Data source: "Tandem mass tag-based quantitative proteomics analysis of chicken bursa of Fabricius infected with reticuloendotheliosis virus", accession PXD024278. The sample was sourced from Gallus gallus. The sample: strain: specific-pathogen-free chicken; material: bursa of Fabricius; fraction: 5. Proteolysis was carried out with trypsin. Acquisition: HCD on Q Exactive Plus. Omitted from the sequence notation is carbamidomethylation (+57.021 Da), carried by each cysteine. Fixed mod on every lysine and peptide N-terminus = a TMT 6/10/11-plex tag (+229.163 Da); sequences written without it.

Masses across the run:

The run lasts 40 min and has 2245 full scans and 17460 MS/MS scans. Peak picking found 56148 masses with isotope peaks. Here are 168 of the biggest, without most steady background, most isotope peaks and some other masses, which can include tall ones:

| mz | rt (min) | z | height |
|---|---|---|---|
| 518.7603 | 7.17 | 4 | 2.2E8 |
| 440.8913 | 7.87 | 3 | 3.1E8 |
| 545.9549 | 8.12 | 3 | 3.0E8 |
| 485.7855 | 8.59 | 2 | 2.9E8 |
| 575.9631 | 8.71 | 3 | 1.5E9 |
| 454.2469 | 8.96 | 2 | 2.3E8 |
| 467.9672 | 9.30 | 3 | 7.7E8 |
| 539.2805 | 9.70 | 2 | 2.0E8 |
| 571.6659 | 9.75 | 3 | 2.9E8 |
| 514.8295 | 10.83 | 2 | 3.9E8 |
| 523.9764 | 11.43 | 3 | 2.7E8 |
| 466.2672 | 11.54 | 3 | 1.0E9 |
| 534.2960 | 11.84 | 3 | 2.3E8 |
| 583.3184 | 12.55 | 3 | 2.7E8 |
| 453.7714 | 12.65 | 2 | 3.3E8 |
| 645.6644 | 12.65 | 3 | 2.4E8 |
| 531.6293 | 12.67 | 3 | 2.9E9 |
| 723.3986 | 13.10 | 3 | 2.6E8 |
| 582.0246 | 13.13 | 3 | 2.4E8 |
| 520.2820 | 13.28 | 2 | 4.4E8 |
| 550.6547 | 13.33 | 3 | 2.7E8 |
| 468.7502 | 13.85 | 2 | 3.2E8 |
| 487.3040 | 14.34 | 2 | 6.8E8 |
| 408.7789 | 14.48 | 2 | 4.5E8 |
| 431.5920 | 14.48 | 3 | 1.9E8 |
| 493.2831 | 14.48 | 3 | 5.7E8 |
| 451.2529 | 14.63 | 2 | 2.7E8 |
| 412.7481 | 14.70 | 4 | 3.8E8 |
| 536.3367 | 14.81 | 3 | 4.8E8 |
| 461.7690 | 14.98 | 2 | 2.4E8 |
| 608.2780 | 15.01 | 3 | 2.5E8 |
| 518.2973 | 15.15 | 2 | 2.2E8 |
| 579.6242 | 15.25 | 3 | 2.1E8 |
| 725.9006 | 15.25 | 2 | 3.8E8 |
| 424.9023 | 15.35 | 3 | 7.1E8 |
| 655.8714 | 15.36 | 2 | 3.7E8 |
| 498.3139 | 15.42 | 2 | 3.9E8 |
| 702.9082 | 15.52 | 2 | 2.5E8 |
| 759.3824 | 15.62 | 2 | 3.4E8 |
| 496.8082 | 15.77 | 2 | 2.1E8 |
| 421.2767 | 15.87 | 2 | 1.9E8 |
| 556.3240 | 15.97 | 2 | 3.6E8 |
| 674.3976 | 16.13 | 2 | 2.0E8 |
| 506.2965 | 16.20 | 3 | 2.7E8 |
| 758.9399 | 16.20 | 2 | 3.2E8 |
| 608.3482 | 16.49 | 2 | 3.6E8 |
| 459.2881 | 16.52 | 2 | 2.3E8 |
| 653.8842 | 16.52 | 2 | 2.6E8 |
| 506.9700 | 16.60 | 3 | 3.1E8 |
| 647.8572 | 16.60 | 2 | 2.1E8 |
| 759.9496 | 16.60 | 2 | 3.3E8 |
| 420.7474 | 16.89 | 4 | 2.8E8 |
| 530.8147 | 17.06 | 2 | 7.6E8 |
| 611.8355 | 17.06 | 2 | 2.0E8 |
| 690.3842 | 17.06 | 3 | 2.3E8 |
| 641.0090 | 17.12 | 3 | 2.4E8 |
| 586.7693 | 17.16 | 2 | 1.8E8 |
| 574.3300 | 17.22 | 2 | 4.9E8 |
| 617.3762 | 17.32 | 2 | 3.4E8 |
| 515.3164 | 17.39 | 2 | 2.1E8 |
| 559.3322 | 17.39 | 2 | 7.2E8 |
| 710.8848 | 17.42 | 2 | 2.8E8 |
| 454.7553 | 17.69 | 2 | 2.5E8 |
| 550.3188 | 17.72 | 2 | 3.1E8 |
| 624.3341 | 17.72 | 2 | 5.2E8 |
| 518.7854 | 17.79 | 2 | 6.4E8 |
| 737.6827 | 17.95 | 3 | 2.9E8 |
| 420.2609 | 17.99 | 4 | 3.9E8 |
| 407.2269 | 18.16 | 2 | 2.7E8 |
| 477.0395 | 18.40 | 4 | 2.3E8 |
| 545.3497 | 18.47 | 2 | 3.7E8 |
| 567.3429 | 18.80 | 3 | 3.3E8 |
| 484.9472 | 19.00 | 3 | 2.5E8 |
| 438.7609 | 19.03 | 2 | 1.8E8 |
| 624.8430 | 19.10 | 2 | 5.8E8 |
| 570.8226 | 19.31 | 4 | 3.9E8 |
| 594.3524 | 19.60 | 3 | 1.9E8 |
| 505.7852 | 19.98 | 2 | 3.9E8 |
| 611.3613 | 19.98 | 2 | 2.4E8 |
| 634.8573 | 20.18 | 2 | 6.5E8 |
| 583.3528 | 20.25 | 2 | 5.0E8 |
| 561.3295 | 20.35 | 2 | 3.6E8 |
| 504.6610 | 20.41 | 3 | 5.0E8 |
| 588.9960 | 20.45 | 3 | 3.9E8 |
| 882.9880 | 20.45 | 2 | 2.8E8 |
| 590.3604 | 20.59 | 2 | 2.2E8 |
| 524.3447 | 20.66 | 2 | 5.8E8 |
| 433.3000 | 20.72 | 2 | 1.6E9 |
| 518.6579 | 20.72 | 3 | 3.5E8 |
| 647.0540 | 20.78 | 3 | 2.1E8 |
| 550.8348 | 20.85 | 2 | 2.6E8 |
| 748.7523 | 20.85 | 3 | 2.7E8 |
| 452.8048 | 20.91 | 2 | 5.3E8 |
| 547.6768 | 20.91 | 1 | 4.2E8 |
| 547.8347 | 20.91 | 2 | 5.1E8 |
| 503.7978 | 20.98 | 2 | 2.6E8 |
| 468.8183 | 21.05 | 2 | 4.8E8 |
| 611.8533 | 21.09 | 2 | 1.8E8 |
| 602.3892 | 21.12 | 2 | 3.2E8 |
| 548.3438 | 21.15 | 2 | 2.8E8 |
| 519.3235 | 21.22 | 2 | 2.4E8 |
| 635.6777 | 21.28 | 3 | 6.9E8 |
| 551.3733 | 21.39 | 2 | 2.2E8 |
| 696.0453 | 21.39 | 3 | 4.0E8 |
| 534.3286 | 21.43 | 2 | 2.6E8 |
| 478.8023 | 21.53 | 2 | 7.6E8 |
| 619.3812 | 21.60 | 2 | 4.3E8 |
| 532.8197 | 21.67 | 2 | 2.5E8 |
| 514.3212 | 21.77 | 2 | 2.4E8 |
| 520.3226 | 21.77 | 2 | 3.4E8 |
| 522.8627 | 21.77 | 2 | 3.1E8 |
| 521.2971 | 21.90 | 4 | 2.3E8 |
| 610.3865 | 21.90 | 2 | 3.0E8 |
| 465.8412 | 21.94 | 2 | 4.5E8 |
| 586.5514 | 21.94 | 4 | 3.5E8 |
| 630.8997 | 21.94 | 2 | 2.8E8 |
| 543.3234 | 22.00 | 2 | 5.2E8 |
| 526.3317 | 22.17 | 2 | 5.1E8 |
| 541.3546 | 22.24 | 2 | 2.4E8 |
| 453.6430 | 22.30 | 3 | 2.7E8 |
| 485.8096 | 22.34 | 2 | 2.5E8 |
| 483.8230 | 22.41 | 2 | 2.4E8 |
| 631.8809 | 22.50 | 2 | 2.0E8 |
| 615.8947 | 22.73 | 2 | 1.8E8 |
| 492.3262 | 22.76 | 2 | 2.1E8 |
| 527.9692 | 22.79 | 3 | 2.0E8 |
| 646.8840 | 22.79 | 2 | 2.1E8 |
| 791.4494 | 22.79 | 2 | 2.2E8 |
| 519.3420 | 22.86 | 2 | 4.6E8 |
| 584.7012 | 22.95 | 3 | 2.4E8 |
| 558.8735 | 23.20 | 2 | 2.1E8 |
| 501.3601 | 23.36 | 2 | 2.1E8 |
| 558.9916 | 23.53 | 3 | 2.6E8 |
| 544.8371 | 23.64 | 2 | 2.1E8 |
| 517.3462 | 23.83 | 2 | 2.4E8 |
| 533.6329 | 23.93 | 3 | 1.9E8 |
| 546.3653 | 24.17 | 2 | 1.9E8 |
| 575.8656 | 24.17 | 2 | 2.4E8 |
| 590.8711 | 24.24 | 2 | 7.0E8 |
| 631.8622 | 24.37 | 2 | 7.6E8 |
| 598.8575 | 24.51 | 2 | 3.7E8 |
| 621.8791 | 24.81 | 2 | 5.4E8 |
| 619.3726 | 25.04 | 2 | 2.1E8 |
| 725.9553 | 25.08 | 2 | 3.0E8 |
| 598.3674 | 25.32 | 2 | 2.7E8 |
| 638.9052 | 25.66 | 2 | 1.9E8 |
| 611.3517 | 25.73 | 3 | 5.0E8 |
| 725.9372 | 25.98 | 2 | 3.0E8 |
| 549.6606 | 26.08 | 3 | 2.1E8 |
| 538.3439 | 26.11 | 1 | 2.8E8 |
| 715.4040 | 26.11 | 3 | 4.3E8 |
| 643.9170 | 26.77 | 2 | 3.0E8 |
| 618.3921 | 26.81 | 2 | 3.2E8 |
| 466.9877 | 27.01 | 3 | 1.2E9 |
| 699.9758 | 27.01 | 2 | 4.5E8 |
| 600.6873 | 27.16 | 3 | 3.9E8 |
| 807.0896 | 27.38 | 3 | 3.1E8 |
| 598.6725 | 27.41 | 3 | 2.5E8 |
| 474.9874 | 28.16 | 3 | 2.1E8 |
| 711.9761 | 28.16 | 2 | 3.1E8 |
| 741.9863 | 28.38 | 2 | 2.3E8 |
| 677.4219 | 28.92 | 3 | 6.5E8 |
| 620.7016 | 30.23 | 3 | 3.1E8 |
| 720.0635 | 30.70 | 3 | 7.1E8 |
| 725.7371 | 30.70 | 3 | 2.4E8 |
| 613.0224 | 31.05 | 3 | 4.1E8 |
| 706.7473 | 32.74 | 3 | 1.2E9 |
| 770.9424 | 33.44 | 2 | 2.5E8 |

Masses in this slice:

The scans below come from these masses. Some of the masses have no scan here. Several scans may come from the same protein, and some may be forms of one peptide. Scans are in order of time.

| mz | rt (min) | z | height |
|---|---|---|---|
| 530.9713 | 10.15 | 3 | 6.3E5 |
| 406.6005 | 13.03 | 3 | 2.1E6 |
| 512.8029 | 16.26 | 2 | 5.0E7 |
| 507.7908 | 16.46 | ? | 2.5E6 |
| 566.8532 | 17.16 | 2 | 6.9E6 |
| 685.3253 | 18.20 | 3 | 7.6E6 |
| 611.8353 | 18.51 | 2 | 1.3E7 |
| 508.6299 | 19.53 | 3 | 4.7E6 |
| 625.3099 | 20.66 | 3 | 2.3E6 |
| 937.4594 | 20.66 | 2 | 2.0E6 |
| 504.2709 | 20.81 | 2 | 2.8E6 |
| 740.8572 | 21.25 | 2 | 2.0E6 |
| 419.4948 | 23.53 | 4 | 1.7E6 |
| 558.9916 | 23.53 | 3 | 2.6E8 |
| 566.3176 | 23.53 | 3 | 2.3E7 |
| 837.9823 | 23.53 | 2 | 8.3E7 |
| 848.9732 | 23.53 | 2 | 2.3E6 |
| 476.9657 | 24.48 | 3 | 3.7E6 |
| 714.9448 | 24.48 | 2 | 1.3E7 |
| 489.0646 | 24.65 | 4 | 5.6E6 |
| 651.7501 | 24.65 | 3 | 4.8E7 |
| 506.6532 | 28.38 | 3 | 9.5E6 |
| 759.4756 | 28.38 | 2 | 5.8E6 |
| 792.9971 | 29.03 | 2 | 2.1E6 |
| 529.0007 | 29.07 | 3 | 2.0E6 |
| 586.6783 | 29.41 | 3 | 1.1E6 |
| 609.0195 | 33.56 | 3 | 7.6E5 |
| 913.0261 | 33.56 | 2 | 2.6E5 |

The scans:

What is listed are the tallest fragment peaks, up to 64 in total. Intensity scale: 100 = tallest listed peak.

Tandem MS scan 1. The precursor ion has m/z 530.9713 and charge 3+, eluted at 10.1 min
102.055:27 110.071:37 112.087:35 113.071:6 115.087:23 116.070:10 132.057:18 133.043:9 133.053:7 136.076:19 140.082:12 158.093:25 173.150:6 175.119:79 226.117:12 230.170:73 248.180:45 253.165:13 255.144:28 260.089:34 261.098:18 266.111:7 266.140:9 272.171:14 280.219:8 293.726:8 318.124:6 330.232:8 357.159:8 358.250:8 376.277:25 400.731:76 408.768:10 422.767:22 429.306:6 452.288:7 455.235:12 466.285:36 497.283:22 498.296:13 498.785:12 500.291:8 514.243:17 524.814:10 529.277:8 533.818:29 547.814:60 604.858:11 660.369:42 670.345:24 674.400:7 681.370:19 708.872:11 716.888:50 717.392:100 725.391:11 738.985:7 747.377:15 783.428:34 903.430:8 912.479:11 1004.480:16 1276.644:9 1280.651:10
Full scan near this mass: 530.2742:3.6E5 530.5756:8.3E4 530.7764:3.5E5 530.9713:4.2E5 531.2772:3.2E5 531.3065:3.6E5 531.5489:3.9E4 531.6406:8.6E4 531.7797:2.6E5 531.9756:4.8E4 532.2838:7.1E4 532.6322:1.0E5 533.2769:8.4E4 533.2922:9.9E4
Labelled peaks: 175.119: y1; 230.170: intact tag; 547.814: b5++; 660.369: b7++; 466.285: b4++; 112.087: immonium R-NH3; 255.144: y2-NH3; 102.055: immonium E; 158.093: y1-NH3; 497.283: y4; 422.767: b3++; 136.076: immonium Y; 1004.480: y8; 747.377: y6; 272.171: y2; 358.250: b2++
Interpretation: KQESYPQPR 99%

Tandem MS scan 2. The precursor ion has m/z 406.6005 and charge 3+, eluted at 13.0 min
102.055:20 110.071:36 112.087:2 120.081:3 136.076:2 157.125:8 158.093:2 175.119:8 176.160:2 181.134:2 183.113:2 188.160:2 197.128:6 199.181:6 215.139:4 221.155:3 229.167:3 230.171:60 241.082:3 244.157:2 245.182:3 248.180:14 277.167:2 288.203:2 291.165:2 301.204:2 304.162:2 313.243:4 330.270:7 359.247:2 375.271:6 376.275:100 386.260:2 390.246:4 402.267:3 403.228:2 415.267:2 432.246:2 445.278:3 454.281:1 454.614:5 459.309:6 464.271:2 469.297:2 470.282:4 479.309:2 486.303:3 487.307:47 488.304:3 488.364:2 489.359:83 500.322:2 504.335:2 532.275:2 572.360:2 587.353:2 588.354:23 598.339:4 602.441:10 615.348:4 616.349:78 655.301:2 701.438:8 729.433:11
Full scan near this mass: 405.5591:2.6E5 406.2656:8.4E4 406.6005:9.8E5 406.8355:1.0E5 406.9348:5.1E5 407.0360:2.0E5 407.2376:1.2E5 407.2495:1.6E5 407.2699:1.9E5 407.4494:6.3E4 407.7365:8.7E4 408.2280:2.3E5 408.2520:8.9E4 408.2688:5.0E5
Labelled peaks: 376.275: y1; 489.359: y2; 616.349: b4; 230.171: intact tag; 487.307: b3; 588.354: a4; 102.055: immonium E; 729.433: b5; 602.441: y3; 701.438: a5; 459.309: a3; 598.339: b4-H2O; 245.182: y2++; 445.278: y6++; 469.297: b3-H2O; 359.247: y1-NH3
Interpretation: VSAELLK 55% or GSIEILK 10% or something unlisted 35%
Different peptides fit this precursor.

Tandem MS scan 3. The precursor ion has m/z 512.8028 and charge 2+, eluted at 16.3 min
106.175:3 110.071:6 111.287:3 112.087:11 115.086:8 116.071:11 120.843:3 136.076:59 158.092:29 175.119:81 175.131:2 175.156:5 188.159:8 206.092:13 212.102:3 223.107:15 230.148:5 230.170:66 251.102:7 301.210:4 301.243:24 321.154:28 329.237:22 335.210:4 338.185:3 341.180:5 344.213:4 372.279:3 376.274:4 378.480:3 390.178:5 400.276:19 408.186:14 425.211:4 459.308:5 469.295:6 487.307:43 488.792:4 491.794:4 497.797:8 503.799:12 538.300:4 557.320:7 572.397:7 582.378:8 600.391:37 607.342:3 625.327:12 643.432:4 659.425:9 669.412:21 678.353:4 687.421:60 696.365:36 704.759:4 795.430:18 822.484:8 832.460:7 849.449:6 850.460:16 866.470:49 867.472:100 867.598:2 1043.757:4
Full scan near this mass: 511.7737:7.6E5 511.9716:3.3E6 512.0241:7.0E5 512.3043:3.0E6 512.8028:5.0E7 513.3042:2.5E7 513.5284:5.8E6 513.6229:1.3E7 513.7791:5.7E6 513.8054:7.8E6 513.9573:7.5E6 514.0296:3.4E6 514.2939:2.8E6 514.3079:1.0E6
Labelled peaks: 175.119: y1; 230.170: intact tag; 687.421: b5; 136.076: immonium Y; 487.307: b3; 600.391: b4; 696.365: y6; 158.092: y1-NH3; 321.154: y2-NH3; 301.243: a1; 329.237: b1; 669.412: b5-H2O; 400.276: b2; 223.107: int(SY-CO); 408.186: y3-NH3; 503.799: precursor-H2O++; 625.327: y5; 112.087: immonium R-NH3; 659.425: a5; 582.378: b4-H2O; 251.102: int(SY); 572.397: a4; 469.295: b3-H2O; 459.308: a3; 425.211: y3; 538.300: y4; 678.353: y6-H2O; 372.279: a2; 338.185: y2
Interpretation: VASLSYR 99%

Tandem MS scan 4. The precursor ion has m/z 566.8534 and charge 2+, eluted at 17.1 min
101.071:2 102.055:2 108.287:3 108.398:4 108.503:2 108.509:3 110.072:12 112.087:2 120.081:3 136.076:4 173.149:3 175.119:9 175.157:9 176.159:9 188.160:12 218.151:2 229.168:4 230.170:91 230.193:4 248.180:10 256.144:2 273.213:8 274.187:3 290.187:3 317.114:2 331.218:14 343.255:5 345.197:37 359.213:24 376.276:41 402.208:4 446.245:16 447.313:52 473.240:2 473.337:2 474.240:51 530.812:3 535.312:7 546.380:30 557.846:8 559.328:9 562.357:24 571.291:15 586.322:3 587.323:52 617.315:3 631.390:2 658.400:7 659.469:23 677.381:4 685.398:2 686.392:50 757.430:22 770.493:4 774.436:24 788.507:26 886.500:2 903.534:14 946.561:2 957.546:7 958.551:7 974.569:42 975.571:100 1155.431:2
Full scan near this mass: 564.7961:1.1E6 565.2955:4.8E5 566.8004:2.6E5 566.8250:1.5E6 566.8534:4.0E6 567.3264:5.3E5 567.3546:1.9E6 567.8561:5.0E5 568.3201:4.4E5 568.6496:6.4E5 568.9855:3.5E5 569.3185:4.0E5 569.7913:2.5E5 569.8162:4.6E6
Labelled peaks: none made
Interpretation: unknown

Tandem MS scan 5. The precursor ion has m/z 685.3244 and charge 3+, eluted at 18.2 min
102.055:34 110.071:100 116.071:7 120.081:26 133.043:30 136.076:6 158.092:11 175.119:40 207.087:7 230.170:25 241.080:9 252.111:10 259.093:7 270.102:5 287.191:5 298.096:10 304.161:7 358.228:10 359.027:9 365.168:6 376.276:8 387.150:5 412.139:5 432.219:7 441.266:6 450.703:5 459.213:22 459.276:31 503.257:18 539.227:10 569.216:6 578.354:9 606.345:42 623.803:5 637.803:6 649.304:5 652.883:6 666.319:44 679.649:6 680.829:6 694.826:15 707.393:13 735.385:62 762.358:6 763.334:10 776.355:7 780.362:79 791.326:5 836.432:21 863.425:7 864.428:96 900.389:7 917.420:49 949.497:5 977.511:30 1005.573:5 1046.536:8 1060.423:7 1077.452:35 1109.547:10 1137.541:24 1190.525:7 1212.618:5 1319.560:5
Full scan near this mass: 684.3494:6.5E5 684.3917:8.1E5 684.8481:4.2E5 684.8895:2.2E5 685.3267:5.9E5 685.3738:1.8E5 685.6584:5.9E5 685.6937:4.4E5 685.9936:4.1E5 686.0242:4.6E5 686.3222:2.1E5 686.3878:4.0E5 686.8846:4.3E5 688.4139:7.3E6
Labelled peaks: 110.071: immonium H; 864.428: b6; 780.362: y6; 735.385: b5; 917.420: y7; 666.319: y5; 606.345: b4; 175.119: y1; 1077.452: y8; 102.055: immonium E; 459.276: b3; 133.043: immonium C(cam); 977.511: b7; 120.081: immonium F; 230.170: intact tag; 1137.541: b8; 459.213: y7++; 836.432: a6; 503.257: y4; 694.826: b10++; 707.393: a5; 158.092: y1-NH3; 539.227: y8++; 763.334: y6-NH3; 1109.547: a8; 298.096: int(CH); 252.111: int(HN); 358.228: b2; 241.080: int(EE-H2O); 1060.423: y8-NH3; 432.219: y3; 776.355: b11++; 259.093: int(EE); 1190.525: y9; 900.389: y7-NH3; 304.161: y2; 637.803: b9++; 762.358: y6-H2O; 441.266: b3-H2O; 679.649: precursor-NH3+++; 136.076: immonium Y; 450.703: y7-NH3++; 287.191: b1; 270.102: int(CH-CO); 412.139: int(CHN)
Interpretation: GATFEELCHNYAQER 99%

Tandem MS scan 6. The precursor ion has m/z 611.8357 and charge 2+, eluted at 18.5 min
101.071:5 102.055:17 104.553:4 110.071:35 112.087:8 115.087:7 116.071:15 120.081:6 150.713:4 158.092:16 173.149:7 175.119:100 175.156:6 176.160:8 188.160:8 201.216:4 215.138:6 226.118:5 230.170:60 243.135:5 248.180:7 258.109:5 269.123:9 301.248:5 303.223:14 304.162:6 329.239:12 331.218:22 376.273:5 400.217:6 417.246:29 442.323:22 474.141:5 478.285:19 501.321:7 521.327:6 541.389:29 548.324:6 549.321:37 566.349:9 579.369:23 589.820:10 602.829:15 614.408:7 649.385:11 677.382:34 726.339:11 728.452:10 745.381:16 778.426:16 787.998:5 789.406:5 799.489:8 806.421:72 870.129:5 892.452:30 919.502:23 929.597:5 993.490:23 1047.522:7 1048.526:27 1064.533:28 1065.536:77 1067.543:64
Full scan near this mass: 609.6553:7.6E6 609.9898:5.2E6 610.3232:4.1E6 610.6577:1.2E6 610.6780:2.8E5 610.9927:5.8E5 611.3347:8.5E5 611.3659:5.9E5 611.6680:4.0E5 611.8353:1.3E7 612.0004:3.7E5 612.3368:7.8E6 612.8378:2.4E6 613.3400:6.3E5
Labelled peaks: 175.119: y1; 806.421: b5; 230.170: intact tag; 549.321: b3; 677.382: b4; 892.452: y7; 417.246: y3; 919.502: b6; 331.218: b1; 478.285: b2; 102.055: immonium E; 778.426: a5; 745.381: y6; 158.092: y1-NH3; 602.829: precursor-H2O++; 303.223: a1; 649.385: a4; 112.087: immonium R-NH3; 521.327: a3; 215.138: int(EL-CO); 304.162: y2; 400.217: y3-NH3; 120.081: immonium F; 101.071: immonium Q; 258.109: int(QE); 789.406: b5-NH3; 243.135: int(EL)
Interpretation: TFAQELER 99%
Likely also present: GITINAAHVEYSTAR, charge 3, m/z 611.33; its peaks: 501.321: b3; 614.408: b4; 726.339: y6; 728.452: b5; 799.489: b6

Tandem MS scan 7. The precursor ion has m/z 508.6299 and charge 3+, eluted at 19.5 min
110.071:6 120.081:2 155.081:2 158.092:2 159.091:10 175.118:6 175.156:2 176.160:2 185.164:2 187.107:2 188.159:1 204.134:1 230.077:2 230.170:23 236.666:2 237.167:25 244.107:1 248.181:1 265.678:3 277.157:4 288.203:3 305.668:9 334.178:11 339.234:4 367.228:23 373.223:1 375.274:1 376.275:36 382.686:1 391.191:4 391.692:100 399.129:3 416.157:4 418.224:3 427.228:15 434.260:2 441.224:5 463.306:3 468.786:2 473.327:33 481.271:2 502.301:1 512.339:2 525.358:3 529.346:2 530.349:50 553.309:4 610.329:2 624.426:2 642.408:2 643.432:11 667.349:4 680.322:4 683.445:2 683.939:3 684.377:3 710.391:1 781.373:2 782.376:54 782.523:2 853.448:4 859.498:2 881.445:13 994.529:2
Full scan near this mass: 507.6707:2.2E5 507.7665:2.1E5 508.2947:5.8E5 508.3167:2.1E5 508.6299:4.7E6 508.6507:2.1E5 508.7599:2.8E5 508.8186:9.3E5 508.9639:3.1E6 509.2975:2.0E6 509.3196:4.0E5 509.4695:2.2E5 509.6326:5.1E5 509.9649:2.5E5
Labelled peaks: 391.692: b5++; 782.376: b5; 530.349: y3; 376.275: y1; 473.327: y2; 237.167: y2++; 230.170: intact tag; 367.228: b1; 881.445: b6; 334.178: b4++; 643.432: y4; 159.091: immonium W; 305.668: b3++; 110.071: immonium H; 441.224: b6++; 339.234: a1; 416.157: int(WGGN[Deamidated]); 553.309: b2; 277.157: b2++; 853.448: a6; 667.349: b4; 265.678: y3++; 155.081: int(GP); 512.339: y3-H2O; 994.529: b7; 610.329: b3; 230.077: int(GGN[Deamidated]); 244.107: int(WG); 382.686: b5-H2O++
Interpretation: HWGGN[Deamidated]VLGPK 99%

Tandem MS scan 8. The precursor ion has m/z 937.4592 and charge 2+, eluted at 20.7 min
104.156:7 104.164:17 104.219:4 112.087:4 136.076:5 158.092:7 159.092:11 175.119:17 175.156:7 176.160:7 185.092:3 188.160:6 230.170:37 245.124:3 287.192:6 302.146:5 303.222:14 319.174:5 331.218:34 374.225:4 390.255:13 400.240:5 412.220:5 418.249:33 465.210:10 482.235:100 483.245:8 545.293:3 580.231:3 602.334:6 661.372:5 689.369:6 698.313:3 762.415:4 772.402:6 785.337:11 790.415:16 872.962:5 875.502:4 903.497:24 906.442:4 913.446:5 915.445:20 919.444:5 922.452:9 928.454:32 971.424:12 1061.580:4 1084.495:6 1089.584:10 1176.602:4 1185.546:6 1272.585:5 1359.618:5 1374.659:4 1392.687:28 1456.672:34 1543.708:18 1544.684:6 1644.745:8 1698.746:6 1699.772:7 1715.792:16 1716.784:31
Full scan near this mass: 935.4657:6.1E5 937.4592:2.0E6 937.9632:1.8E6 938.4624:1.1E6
Labelled peaks: 482.235: y4; 230.170: intact tag; 1456.672: y13; 331.218: b1; 418.249: b2; 928.454: precursor-H2O++; 1392.687: b11; 903.497: b7; 1543.708: y14; 175.119: y1; 790.415: b6; 303.222: a1; 390.255: a2; 971.424: y8; 785.337: y7; 159.092: immonium W; 1089.584: b8; 465.210: y4-NH3; 158.092: y1-NH3; 602.334: b4; 1084.495: y9; 772.402: b6-H2O; 1185.546: y10; 689.369: b5; 319.174: y3; 302.146: y3-NH3; 1272.585: y11; 1359.618: y12; 400.240: b2-H2O; 661.372: a5; 136.076: immonium Y; 762.415: a6; 112.087: immonium R-NH3; 875.502: a7; 1176.602: b9; 1061.580: a8; 1374.659: b11-H2O; 698.313: y6; 245.124: y2-NH3; 185.092: int(SP); 580.231: y5-NH3
Interpretation: TSPSSTLWSTDYGSR 99%

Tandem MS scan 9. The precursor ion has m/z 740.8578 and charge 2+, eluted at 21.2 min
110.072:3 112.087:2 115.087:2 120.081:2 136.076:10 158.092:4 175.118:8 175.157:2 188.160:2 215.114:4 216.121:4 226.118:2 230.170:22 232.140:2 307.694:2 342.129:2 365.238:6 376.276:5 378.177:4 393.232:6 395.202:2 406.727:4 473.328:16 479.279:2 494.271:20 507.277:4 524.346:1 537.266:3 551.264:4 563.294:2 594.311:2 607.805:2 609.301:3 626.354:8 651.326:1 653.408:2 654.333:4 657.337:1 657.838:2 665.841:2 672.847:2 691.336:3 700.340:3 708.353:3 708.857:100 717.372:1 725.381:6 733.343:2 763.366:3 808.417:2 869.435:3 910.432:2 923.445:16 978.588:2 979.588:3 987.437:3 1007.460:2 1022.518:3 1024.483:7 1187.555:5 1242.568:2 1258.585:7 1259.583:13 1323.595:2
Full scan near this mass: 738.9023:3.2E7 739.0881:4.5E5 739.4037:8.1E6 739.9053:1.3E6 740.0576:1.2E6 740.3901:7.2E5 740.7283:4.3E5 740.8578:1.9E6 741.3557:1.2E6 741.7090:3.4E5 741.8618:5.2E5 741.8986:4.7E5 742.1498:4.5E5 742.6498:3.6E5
Labelled peaks: 708.857: precursor-CH4SO++; 230.170: intact tag; 494.271: y4; 923.445: b6-CH4SO; 136.076: immonium Y; 626.354: a3; 175.118: y1; 1024.483: y9-CH4SO; 725.381: b4; 365.238: a1; 393.232: b1; 507.277: b2; 158.092: y1-NH3; 378.177: y3-NH3; 215.114: y2-NH3; 1022.518: b7-CH4SO; 987.437: b6; 763.366: y7-CH4SO; 708.353: b4-NH3; 609.301: y5; 120.081: immonium F; 479.279: a2; 395.202: y3; 232.140: y2; 112.087: immonium R-NH3; 808.417: b5-CH4SO
Interpretation: YNFAM[Oxidation]DVYGR 99%

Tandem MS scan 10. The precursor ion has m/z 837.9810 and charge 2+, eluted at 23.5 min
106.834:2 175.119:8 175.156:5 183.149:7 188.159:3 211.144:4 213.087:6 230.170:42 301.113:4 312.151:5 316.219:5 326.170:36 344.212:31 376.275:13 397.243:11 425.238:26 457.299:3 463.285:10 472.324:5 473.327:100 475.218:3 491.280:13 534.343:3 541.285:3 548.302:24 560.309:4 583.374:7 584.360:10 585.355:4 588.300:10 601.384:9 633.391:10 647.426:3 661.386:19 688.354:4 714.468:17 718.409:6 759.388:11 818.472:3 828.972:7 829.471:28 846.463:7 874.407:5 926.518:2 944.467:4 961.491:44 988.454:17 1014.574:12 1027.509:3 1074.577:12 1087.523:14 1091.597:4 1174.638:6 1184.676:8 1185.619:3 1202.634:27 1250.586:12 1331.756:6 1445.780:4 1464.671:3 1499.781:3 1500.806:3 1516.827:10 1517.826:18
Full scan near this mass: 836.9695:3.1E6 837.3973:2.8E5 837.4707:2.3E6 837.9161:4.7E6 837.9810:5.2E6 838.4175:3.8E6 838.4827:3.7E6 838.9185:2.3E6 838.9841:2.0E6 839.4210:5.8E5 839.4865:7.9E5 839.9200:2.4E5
Labelled peaks: 473.327: y2; 961.491: b7; 230.170: intact tag; 344.212: b1; 829.471: precursor-NH3++; 1202.634: b9; 548.302: b3; 661.386: b4; 714.468: y4; 491.280: b2; 376.275: y1; 1074.577: b8; 1014.574: y7; 633.391: a4; 463.285: a2; 584.360: y3-NH3; 601.384: y3; 1184.676: y9; 846.463: b6; 583.374: y3-H2O; 828.972: precursor-H2O++; 718.409: b5; 1331.756: y10; 1174.638: a9; 316.219: a1; 301.113: int(GQD); 944.467: b7-NH3; 818.472: a6
Interpretation: NFGIGQDIQPK 99%

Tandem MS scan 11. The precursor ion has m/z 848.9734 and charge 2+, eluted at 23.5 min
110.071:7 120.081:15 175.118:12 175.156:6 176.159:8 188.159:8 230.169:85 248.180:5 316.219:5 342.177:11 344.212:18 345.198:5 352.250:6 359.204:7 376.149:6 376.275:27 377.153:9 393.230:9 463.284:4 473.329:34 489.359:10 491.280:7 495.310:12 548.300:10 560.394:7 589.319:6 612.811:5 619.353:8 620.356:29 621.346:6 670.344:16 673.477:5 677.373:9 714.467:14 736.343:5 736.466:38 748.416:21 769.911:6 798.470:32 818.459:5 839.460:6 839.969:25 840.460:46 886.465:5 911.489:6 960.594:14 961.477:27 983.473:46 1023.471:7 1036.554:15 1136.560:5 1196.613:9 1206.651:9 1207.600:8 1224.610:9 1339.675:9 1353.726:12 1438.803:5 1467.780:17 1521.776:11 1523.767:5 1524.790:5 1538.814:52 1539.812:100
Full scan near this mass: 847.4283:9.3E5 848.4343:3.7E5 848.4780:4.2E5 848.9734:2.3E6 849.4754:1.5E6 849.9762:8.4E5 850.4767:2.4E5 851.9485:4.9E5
Compared with scan 10, this peptide measures about 21.98 Da heavier. Shared peaks include scan 10's b1, b2, b3, y1, y2 and y4. Moved by the same mass: scan 10's b7 to 983.473, b9 to 1224.610, y7 to 1036.554, y9 to 1206.651, y10 to 1353.726.
Labelled peaks: 230.169: intact tag; 840.460: precursor-NH3++; 983.473: b7; 473.329: y2; 376.275: y1; 839.969: precursor-H2O++; 344.212: b1; 120.081: immonium F; 1036.554: y7; 714.467: y4; 1353.726: y10; 548.300: b3; 1206.651: y9; 1196.613: a9; 1224.610: b9; 677.373: y10++; 1207.600: b9-NH3; 491.280: b2; 316.219: a1; 463.284: a2
Interpretation: NFGIGQDIQPK with a sodium ion in place of a proton (+21.982 Da) (unlocalised) 90%

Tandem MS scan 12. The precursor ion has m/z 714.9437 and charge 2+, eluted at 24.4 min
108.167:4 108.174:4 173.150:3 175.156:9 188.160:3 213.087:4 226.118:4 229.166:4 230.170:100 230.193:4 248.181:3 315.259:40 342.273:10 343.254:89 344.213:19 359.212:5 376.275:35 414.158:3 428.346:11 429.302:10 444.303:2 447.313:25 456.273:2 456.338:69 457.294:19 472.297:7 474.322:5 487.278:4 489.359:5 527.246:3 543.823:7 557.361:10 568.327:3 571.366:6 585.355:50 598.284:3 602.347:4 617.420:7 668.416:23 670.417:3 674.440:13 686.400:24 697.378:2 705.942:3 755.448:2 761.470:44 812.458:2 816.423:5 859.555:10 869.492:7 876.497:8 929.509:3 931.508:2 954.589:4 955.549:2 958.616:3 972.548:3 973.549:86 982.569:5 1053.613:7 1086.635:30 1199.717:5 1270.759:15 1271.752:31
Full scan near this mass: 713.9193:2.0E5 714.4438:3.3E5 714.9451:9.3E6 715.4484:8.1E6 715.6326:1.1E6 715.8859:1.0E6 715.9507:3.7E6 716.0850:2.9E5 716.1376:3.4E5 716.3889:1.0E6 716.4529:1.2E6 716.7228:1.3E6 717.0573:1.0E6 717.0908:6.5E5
Labelled peaks: 230.170: intact tag; 343.254: b1; 973.549: y8; 456.338: b2; 761.470: y6; 315.259: a1; 376.275: y1; 1086.635: y9; 447.313: y2; 668.416: b4; 674.440: y5; 428.346: a2; 429.302: y2-H2O; 876.497: y7; 1053.613: b9; 869.492: b7; 543.823: y9++; 617.420: y4; 982.569: b8; 213.087: int(PD); 487.278: y8++; 414.158: int(PDSGG); 527.246: int(PDSGGI); 705.942: precursor-H2O++; 755.448: b5
Interpretation: ILPDSGGIAK 99%

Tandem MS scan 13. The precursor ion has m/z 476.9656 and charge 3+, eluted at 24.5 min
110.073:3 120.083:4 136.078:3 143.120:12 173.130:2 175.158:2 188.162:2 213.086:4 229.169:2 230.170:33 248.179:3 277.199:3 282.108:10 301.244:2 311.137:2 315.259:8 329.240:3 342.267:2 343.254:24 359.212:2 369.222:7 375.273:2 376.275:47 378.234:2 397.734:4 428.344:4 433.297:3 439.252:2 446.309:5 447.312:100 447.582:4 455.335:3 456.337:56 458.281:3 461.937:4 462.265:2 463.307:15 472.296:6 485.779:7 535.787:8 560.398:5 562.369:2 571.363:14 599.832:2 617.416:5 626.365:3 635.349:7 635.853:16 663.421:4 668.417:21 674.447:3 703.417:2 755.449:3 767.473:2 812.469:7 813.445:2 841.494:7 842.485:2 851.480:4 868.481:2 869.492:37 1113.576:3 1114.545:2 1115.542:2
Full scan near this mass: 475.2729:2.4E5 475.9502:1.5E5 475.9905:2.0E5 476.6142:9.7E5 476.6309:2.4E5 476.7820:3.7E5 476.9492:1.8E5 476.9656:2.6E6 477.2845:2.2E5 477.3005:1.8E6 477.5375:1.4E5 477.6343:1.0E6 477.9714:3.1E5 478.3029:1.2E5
Same neutral mass as scan 12, at another charge and at about the same time. Recurring here: that scan's b1, b2, b4, b5, b7, y1, y2 and y4.
Labelled peaks: 447.312: y2; 456.337: b2; 376.275: y1; 869.492: b7; 230.170: intact tag; 343.254: b1; 668.417: b4; 315.259: a1; 812.469: b6; 841.494: a7; 560.398: y3; 617.416: y4; 851.480: b7-H2O; 213.086: int(PD); 428.344: a2; 755.449: b5
Interpretation: ILPDSGGIAK 99%

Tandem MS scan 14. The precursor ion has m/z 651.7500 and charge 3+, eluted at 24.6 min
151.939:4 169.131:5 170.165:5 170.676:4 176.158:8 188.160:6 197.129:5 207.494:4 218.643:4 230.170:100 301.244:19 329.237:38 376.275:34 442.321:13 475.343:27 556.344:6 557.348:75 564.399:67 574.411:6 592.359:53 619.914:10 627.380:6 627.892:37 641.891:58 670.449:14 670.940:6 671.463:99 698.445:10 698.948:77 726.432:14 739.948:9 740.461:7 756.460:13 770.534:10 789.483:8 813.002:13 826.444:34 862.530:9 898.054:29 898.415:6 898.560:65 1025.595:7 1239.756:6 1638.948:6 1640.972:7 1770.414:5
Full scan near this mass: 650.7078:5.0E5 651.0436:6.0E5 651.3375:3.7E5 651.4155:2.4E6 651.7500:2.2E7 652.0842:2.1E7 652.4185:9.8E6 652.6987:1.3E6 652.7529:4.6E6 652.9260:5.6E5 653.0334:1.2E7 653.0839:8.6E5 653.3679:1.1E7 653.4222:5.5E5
Labelled peaks: 230.170: intact tag; 671.463: y4; 698.948: y9++; 557.348: b3; 564.399: y6++; 641.891: b8++; 592.359: b7++; 329.237: b1; 376.275: y1; 826.444: b6; 475.343: y2; 301.244: a1; 813.002: y11++; 442.321: b2; 756.460: y10++; 770.534: y5; 739.948: b10++; 789.483: b11++; 574.411: y3; 169.131: int(VP-CO); 197.129: int(VP)
Interpretation: VLDGPDKVPVVK 99%

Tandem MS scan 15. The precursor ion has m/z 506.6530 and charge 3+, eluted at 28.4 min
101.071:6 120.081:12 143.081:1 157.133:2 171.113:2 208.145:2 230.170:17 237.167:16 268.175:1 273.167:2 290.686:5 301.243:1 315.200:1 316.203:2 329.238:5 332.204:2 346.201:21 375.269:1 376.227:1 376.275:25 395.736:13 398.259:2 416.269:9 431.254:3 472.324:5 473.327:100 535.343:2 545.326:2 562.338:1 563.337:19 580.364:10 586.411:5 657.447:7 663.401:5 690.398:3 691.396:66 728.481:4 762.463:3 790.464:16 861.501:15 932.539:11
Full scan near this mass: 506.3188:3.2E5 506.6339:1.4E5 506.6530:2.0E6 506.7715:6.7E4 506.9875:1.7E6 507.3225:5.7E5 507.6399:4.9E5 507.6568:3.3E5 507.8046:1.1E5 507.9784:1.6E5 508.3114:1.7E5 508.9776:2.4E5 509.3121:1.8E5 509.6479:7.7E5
Labelled peaks: 473.327: y2; 691.396: b4; 376.275: y1; 563.337: b3; 230.170: intact tag; 790.464: b5; 237.167: y2++; 861.501: b6; 120.081: immonium F; 932.539: b7; 416.269: b2; 657.447: y4; 101.071: immonium Q; 329.238: b1; 586.411: y3; 663.401: a4; 728.481: y5; 171.113: int(VA); 398.259: b2-H2O; 545.326: b3-H2O; 535.343: a3; 301.243: a1; 143.081: int(AA)
Interpretation: VSFQVAALPK 99%

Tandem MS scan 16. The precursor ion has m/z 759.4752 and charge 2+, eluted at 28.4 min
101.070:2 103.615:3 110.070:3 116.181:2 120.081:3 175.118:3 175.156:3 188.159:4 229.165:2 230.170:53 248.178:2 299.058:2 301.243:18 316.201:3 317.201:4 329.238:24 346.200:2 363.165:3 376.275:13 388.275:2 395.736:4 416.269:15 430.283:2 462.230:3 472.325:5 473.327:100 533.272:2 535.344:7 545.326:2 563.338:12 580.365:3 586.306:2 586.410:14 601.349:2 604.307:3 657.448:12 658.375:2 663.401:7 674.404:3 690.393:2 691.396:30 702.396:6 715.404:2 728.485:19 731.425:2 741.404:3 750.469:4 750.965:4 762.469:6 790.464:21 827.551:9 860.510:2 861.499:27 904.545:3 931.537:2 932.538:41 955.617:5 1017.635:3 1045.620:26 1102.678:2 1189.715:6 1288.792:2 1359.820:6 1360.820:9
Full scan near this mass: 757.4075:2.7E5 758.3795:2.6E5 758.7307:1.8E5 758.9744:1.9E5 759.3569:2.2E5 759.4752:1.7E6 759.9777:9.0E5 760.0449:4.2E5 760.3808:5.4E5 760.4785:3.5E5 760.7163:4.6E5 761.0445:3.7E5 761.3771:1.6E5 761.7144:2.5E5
The same neutral mass as scan 15, at another charge and at about the same time. Recurring here: that scan's b5, b6, b7, y1, y2, y3, y4 and y5.
Labelled peaks: 473.327: y2; 230.170: intact tag; 932.538: b7; 691.396: b4; 861.499: b6; 1045.620: b8; 329.238: b1; 790.464: b5; 728.485: y5; 301.243: a1; 416.269: b2; 586.410: y3; 376.275: y1; 657.448: y4; 563.338: b3; 827.551: y6; 663.401: a4; 535.344: a3; 1189.715: y9; 762.469: a5; 955.617: y7; 750.965: precursor-NH3++; 750.469: precursor-H2O++; 363.165: int(SFQ); 120.081: immonium F; 904.545: a7; 1102.678: y8; 545.326: b3-H2O; 101.070: immonium Q; 388.275: a2
Interpretation: VSFQVAALPK 99%

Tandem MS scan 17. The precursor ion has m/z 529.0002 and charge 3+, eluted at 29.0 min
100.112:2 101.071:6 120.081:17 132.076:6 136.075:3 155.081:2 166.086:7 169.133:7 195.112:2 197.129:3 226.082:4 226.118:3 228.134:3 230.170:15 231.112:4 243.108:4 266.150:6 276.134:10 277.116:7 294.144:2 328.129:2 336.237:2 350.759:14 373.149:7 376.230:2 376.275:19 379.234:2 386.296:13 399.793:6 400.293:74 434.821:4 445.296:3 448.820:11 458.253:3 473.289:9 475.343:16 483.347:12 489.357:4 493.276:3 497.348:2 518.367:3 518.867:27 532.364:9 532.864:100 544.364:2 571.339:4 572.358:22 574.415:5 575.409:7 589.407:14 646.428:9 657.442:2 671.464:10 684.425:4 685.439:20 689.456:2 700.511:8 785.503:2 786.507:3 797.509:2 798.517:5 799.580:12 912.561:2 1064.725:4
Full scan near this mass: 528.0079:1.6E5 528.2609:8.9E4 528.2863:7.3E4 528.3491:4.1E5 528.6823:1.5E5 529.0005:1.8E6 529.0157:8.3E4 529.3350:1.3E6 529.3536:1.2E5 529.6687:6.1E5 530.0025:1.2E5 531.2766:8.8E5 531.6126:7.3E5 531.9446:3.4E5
Labelled peaks: 532.864: b6++; 400.293: b3++; 120.081: immonium F; 230.170: intact tag; 350.759: b2++; 589.407: b7++; 799.580: b3; 448.820: b4++; 276.134: y2-H2O; 646.428: b8++; 700.511: b2; 277.116: y2-NH3; 166.086: y1; 169.133: int(VP-CO); 266.150: int(PPA); 101.071: immonium Q; 1064.725: b6; 243.108: int(NQ); 493.276: int(PPAIN); 228.134: int(IN); 197.129: int(VP); 294.144: y2; 379.234: int(PPAI); 195.112: int(PP); 497.348: b5++
Interpretation: LKVPPAINQF 99%

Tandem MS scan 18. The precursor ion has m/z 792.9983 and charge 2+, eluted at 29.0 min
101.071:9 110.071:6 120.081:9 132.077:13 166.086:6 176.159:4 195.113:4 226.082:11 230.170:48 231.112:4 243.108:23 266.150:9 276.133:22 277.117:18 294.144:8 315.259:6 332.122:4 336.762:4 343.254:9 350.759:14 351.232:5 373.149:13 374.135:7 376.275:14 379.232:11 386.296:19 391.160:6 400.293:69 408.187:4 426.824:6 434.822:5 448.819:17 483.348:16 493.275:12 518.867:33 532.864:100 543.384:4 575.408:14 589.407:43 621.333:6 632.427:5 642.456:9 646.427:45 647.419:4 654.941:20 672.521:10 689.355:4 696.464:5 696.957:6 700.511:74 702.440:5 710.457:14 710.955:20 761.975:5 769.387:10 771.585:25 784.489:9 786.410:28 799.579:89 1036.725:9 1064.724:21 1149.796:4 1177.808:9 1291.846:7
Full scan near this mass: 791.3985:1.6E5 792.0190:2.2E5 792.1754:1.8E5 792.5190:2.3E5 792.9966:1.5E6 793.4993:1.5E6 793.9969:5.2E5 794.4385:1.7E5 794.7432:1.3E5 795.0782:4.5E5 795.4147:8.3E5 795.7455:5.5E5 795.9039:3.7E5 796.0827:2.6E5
The same neutral mass as scan 17, at another charge and at about the same time. The peaks in common include that scan's b2, b3, b6, b6++, b7++, b8++, y1 and y2.
Labelled peaks: 532.864: b6++; 799.579: b3; 700.511: b2; 230.170: intact tag; 646.427: b8++; 589.407: b7++; 786.410: y7; 771.585: a3; 243.108: int(NQ); 276.133: y2-H2O; 1064.724: b6; 710.955: b9++ M+1; 277.117: y2-NH3; 710.457: b9++; 493.275: int(PPAIN); 379.232: int(PPAI); 769.387: y7-NH3; 672.521: a2; 784.489: precursor-NH3++; 1036.725: a6; 266.150: int(PPA); 1177.808: b7; 101.071: immonium Q; 120.081: immonium F; 343.254: b1; 294.144: y2; 1291.846: b8; 391.160: y3-NH3; 315.259: a1; 621.333: int(PPAINQ); 166.086: y1; 195.113: int(PP); 408.187: y3; 689.355: y6
Interpretation: LKVPPAINQF 99%

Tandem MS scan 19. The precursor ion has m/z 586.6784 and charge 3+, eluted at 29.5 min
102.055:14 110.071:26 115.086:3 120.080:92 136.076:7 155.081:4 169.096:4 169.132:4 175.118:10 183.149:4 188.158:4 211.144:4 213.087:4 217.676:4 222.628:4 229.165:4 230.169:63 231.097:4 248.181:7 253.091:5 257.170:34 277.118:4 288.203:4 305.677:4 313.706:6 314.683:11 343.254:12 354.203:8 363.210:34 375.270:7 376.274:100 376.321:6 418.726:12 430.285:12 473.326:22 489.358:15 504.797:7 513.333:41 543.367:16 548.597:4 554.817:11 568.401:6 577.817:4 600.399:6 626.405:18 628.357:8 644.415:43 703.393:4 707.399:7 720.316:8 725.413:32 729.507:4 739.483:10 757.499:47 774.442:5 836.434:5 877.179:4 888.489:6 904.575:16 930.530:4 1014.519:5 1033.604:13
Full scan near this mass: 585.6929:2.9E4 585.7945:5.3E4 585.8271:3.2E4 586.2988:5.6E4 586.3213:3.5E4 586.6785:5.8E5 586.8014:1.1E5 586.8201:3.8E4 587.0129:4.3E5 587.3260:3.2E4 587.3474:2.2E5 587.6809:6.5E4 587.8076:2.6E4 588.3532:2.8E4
Labelled peaks: 376.274: y1; 120.080: immonium F; 230.169: intact tag; 757.499: b5; 644.415: b4; 513.333: y2; 257.170: y2++; 363.210: y4++; 725.413: y4; 110.071: immonium H; 626.405: b4-H2O; 904.575: b6; 543.367: b3; 102.055: immonium E; 1033.604: b7; 430.285: b2; 418.726: y5-H2O++; 343.254: b1; 314.683: y3++; 739.483: b5-H2O; 354.203: y4-H2O++; 628.357: y3; 707.399: y4-H2O; 836.434: y5-H2O; 253.091: int(DH); 213.087: int(PD); 729.507: a5; 277.118: int(FE); 305.677: y3-H2O++
Interpretation: LSLTLFEPDHK 99%

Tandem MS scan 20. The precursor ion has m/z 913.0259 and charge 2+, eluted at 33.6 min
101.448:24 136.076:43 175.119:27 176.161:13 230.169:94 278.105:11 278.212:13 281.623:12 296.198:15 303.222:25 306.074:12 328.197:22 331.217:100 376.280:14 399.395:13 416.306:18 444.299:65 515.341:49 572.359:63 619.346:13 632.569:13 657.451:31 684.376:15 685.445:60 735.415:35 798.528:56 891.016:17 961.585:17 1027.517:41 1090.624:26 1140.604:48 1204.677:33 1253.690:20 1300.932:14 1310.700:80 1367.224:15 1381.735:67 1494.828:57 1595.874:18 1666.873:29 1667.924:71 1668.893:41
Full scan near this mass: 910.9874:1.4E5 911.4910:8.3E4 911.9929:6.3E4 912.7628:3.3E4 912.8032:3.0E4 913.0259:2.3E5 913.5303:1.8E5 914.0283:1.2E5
Labelled peaks: 331.217: b1; 230.169: intact tag; 1310.700: y11; 1381.735: y12; 444.299: b2; 572.359: b4; 685.445: b5; 1494.828: y13; 798.528: b6; 515.341: b3; 1140.604: y9; 136.076: immonium Y; 1027.517: y8; 735.415: y6; 1204.677: b9; 657.451: a5; 175.119: y1; 1090.624: b8; 303.222: a1; 328.197: y3-NH3; 1253.690: y10; 416.306: a2; 961.585: b7
Interpretation: TIAGIIYENYLLGR 99%

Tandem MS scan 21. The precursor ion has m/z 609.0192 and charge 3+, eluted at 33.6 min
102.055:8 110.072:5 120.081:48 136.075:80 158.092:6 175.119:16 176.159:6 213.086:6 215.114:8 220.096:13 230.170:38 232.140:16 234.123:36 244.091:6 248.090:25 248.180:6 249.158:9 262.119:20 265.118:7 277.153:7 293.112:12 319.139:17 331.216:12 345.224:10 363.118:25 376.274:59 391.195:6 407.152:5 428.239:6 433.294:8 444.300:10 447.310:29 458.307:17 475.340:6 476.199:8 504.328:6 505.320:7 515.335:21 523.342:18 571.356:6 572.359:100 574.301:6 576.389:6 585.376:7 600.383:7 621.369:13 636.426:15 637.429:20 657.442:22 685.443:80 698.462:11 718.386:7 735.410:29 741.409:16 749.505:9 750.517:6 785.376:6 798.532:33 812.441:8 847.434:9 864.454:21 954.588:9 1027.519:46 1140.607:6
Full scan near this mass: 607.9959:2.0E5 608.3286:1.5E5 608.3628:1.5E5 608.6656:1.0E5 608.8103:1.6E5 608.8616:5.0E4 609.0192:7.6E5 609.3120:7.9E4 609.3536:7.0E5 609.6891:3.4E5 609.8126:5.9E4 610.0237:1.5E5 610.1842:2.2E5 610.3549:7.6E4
The same neutral mass as scan 20, at another charge and at about the same time. The peaks in common include that scan's b3, b4, b5, b6, y1, y6, y8 and y9.
Labelled peaks: 572.359: b4; 136.075: immonium Y; 685.443: b5; 1027.519: y8; 230.170: intact tag; 798.532: b6; 735.410: y6; 864.454: y7; 515.335: b3; 458.307: y4; 175.119: y1; 232.140: y2; 621.369: y5; 293.112: int(YE); 331.216: b1; 345.224: y3; 444.300: b2; 847.434: y7-NH3; 249.158: int(IY-CO); 102.055: immonium E; 215.114: y2-NH3; 277.153: int(IY); 718.386: y6-NH3; 265.118: int(YE-CO); 1140.607: y9; 158.092: y1-NH3; 244.091: int(EN); 391.195: int(NYL); 407.152: int(YEN)
Interpretation: TIAGIIYENYLLGR 99%

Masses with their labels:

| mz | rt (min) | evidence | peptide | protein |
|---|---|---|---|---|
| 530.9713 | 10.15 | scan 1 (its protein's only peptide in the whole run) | KQESYPQPR | CCDC66 (rests on one peptide) |
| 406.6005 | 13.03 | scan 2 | VSAELLK (uncertain) | - |
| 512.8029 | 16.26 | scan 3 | VASLSYR | NUP210 |
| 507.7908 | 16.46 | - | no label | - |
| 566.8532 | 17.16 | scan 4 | no label | - |
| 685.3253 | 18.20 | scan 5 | GATFEELCHNYAQER | Myosin motor domain-containing protein (A0A8V1AK17) |
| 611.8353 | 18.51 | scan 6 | TFAQELER | Myosin motor domain-containing protein (A0A8V1AK17) |
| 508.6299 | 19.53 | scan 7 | HWGGN[Deamidated]VLGPK | RPL7A |
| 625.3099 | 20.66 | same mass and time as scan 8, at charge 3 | TSPSSTLWSTDYGSR | NUP210 |
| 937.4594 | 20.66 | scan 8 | TSPSSTLWSTDYGSR | NUP210 |
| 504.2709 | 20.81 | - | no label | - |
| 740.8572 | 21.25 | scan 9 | YNFAM[Oxidation]DVYGR | NUP210 |
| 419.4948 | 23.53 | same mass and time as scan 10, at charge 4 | NFGIGQDIQPK | RPL7A |
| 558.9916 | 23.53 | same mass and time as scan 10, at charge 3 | NFGIGQDIQPK | RPL7A |
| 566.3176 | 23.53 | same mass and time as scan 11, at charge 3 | NFGIGQDIQPK and a sodium ion in place of a proton (+21.982 Da), position not fixed by the fragments | RPL7A |
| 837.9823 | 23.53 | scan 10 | NFGIGQDIQPK | RPL7A |
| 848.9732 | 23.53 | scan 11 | NFGIGQDIQPK, carrying a sodium ion in place of a proton (+21.982 Da) at an undetermined site | RPL7A |
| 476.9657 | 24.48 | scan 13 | ILPDSGGIAK | CNOT1 |
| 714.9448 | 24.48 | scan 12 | ILPDSGGIAK | CNOT1 |
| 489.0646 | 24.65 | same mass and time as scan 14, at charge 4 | VLDGPDKVPVVK | NUP210 |
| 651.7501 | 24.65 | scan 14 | VLDGPDKVPVVK | NUP210 |
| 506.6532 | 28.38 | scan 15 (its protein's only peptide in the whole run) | VSFQVAALPK | RIDA (rests on one peptide) |
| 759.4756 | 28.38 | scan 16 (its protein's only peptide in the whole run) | VSFQVAALPK | RIDA (rests on one peptide) |
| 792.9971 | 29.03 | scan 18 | LKVPPAINQF | RPL7A |
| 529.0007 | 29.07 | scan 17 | LKVPPAINQF | RPL7A |
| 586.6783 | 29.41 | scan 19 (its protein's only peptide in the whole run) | LSLTLFEPDHK | UBN1 (rests on one peptide) |
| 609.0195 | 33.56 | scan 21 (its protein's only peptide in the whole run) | TIAGIIYENYLLGR | SBNO1 (rests on one peptide) |
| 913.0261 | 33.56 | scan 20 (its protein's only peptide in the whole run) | TIAGIIYENYLLGR | SBNO1 (rests on one peptide) |

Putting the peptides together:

- Scans 3, 8, 9 and 14: 4 peptides of Nucleoporin 210 (NUP210, A0A8V1AEA5). These scans cover residues 1181-1190, 1259-1277 and 1817-1831 of its 1831 residues.
- Scans 5 and 6: 2 peptides of Myosin motor domain-containing protein (A0A8V1AK17). These scans cover residues 371-385 and 394-401 of its 728 residues.
- Scans 7, 10, 11, 17 and 18: 3 peptides of Large ribosomal subunit protein eL8 (RPL7A, P32429). These scans cover residues 38-48, 74-83 and 236-245 of its 266 residues.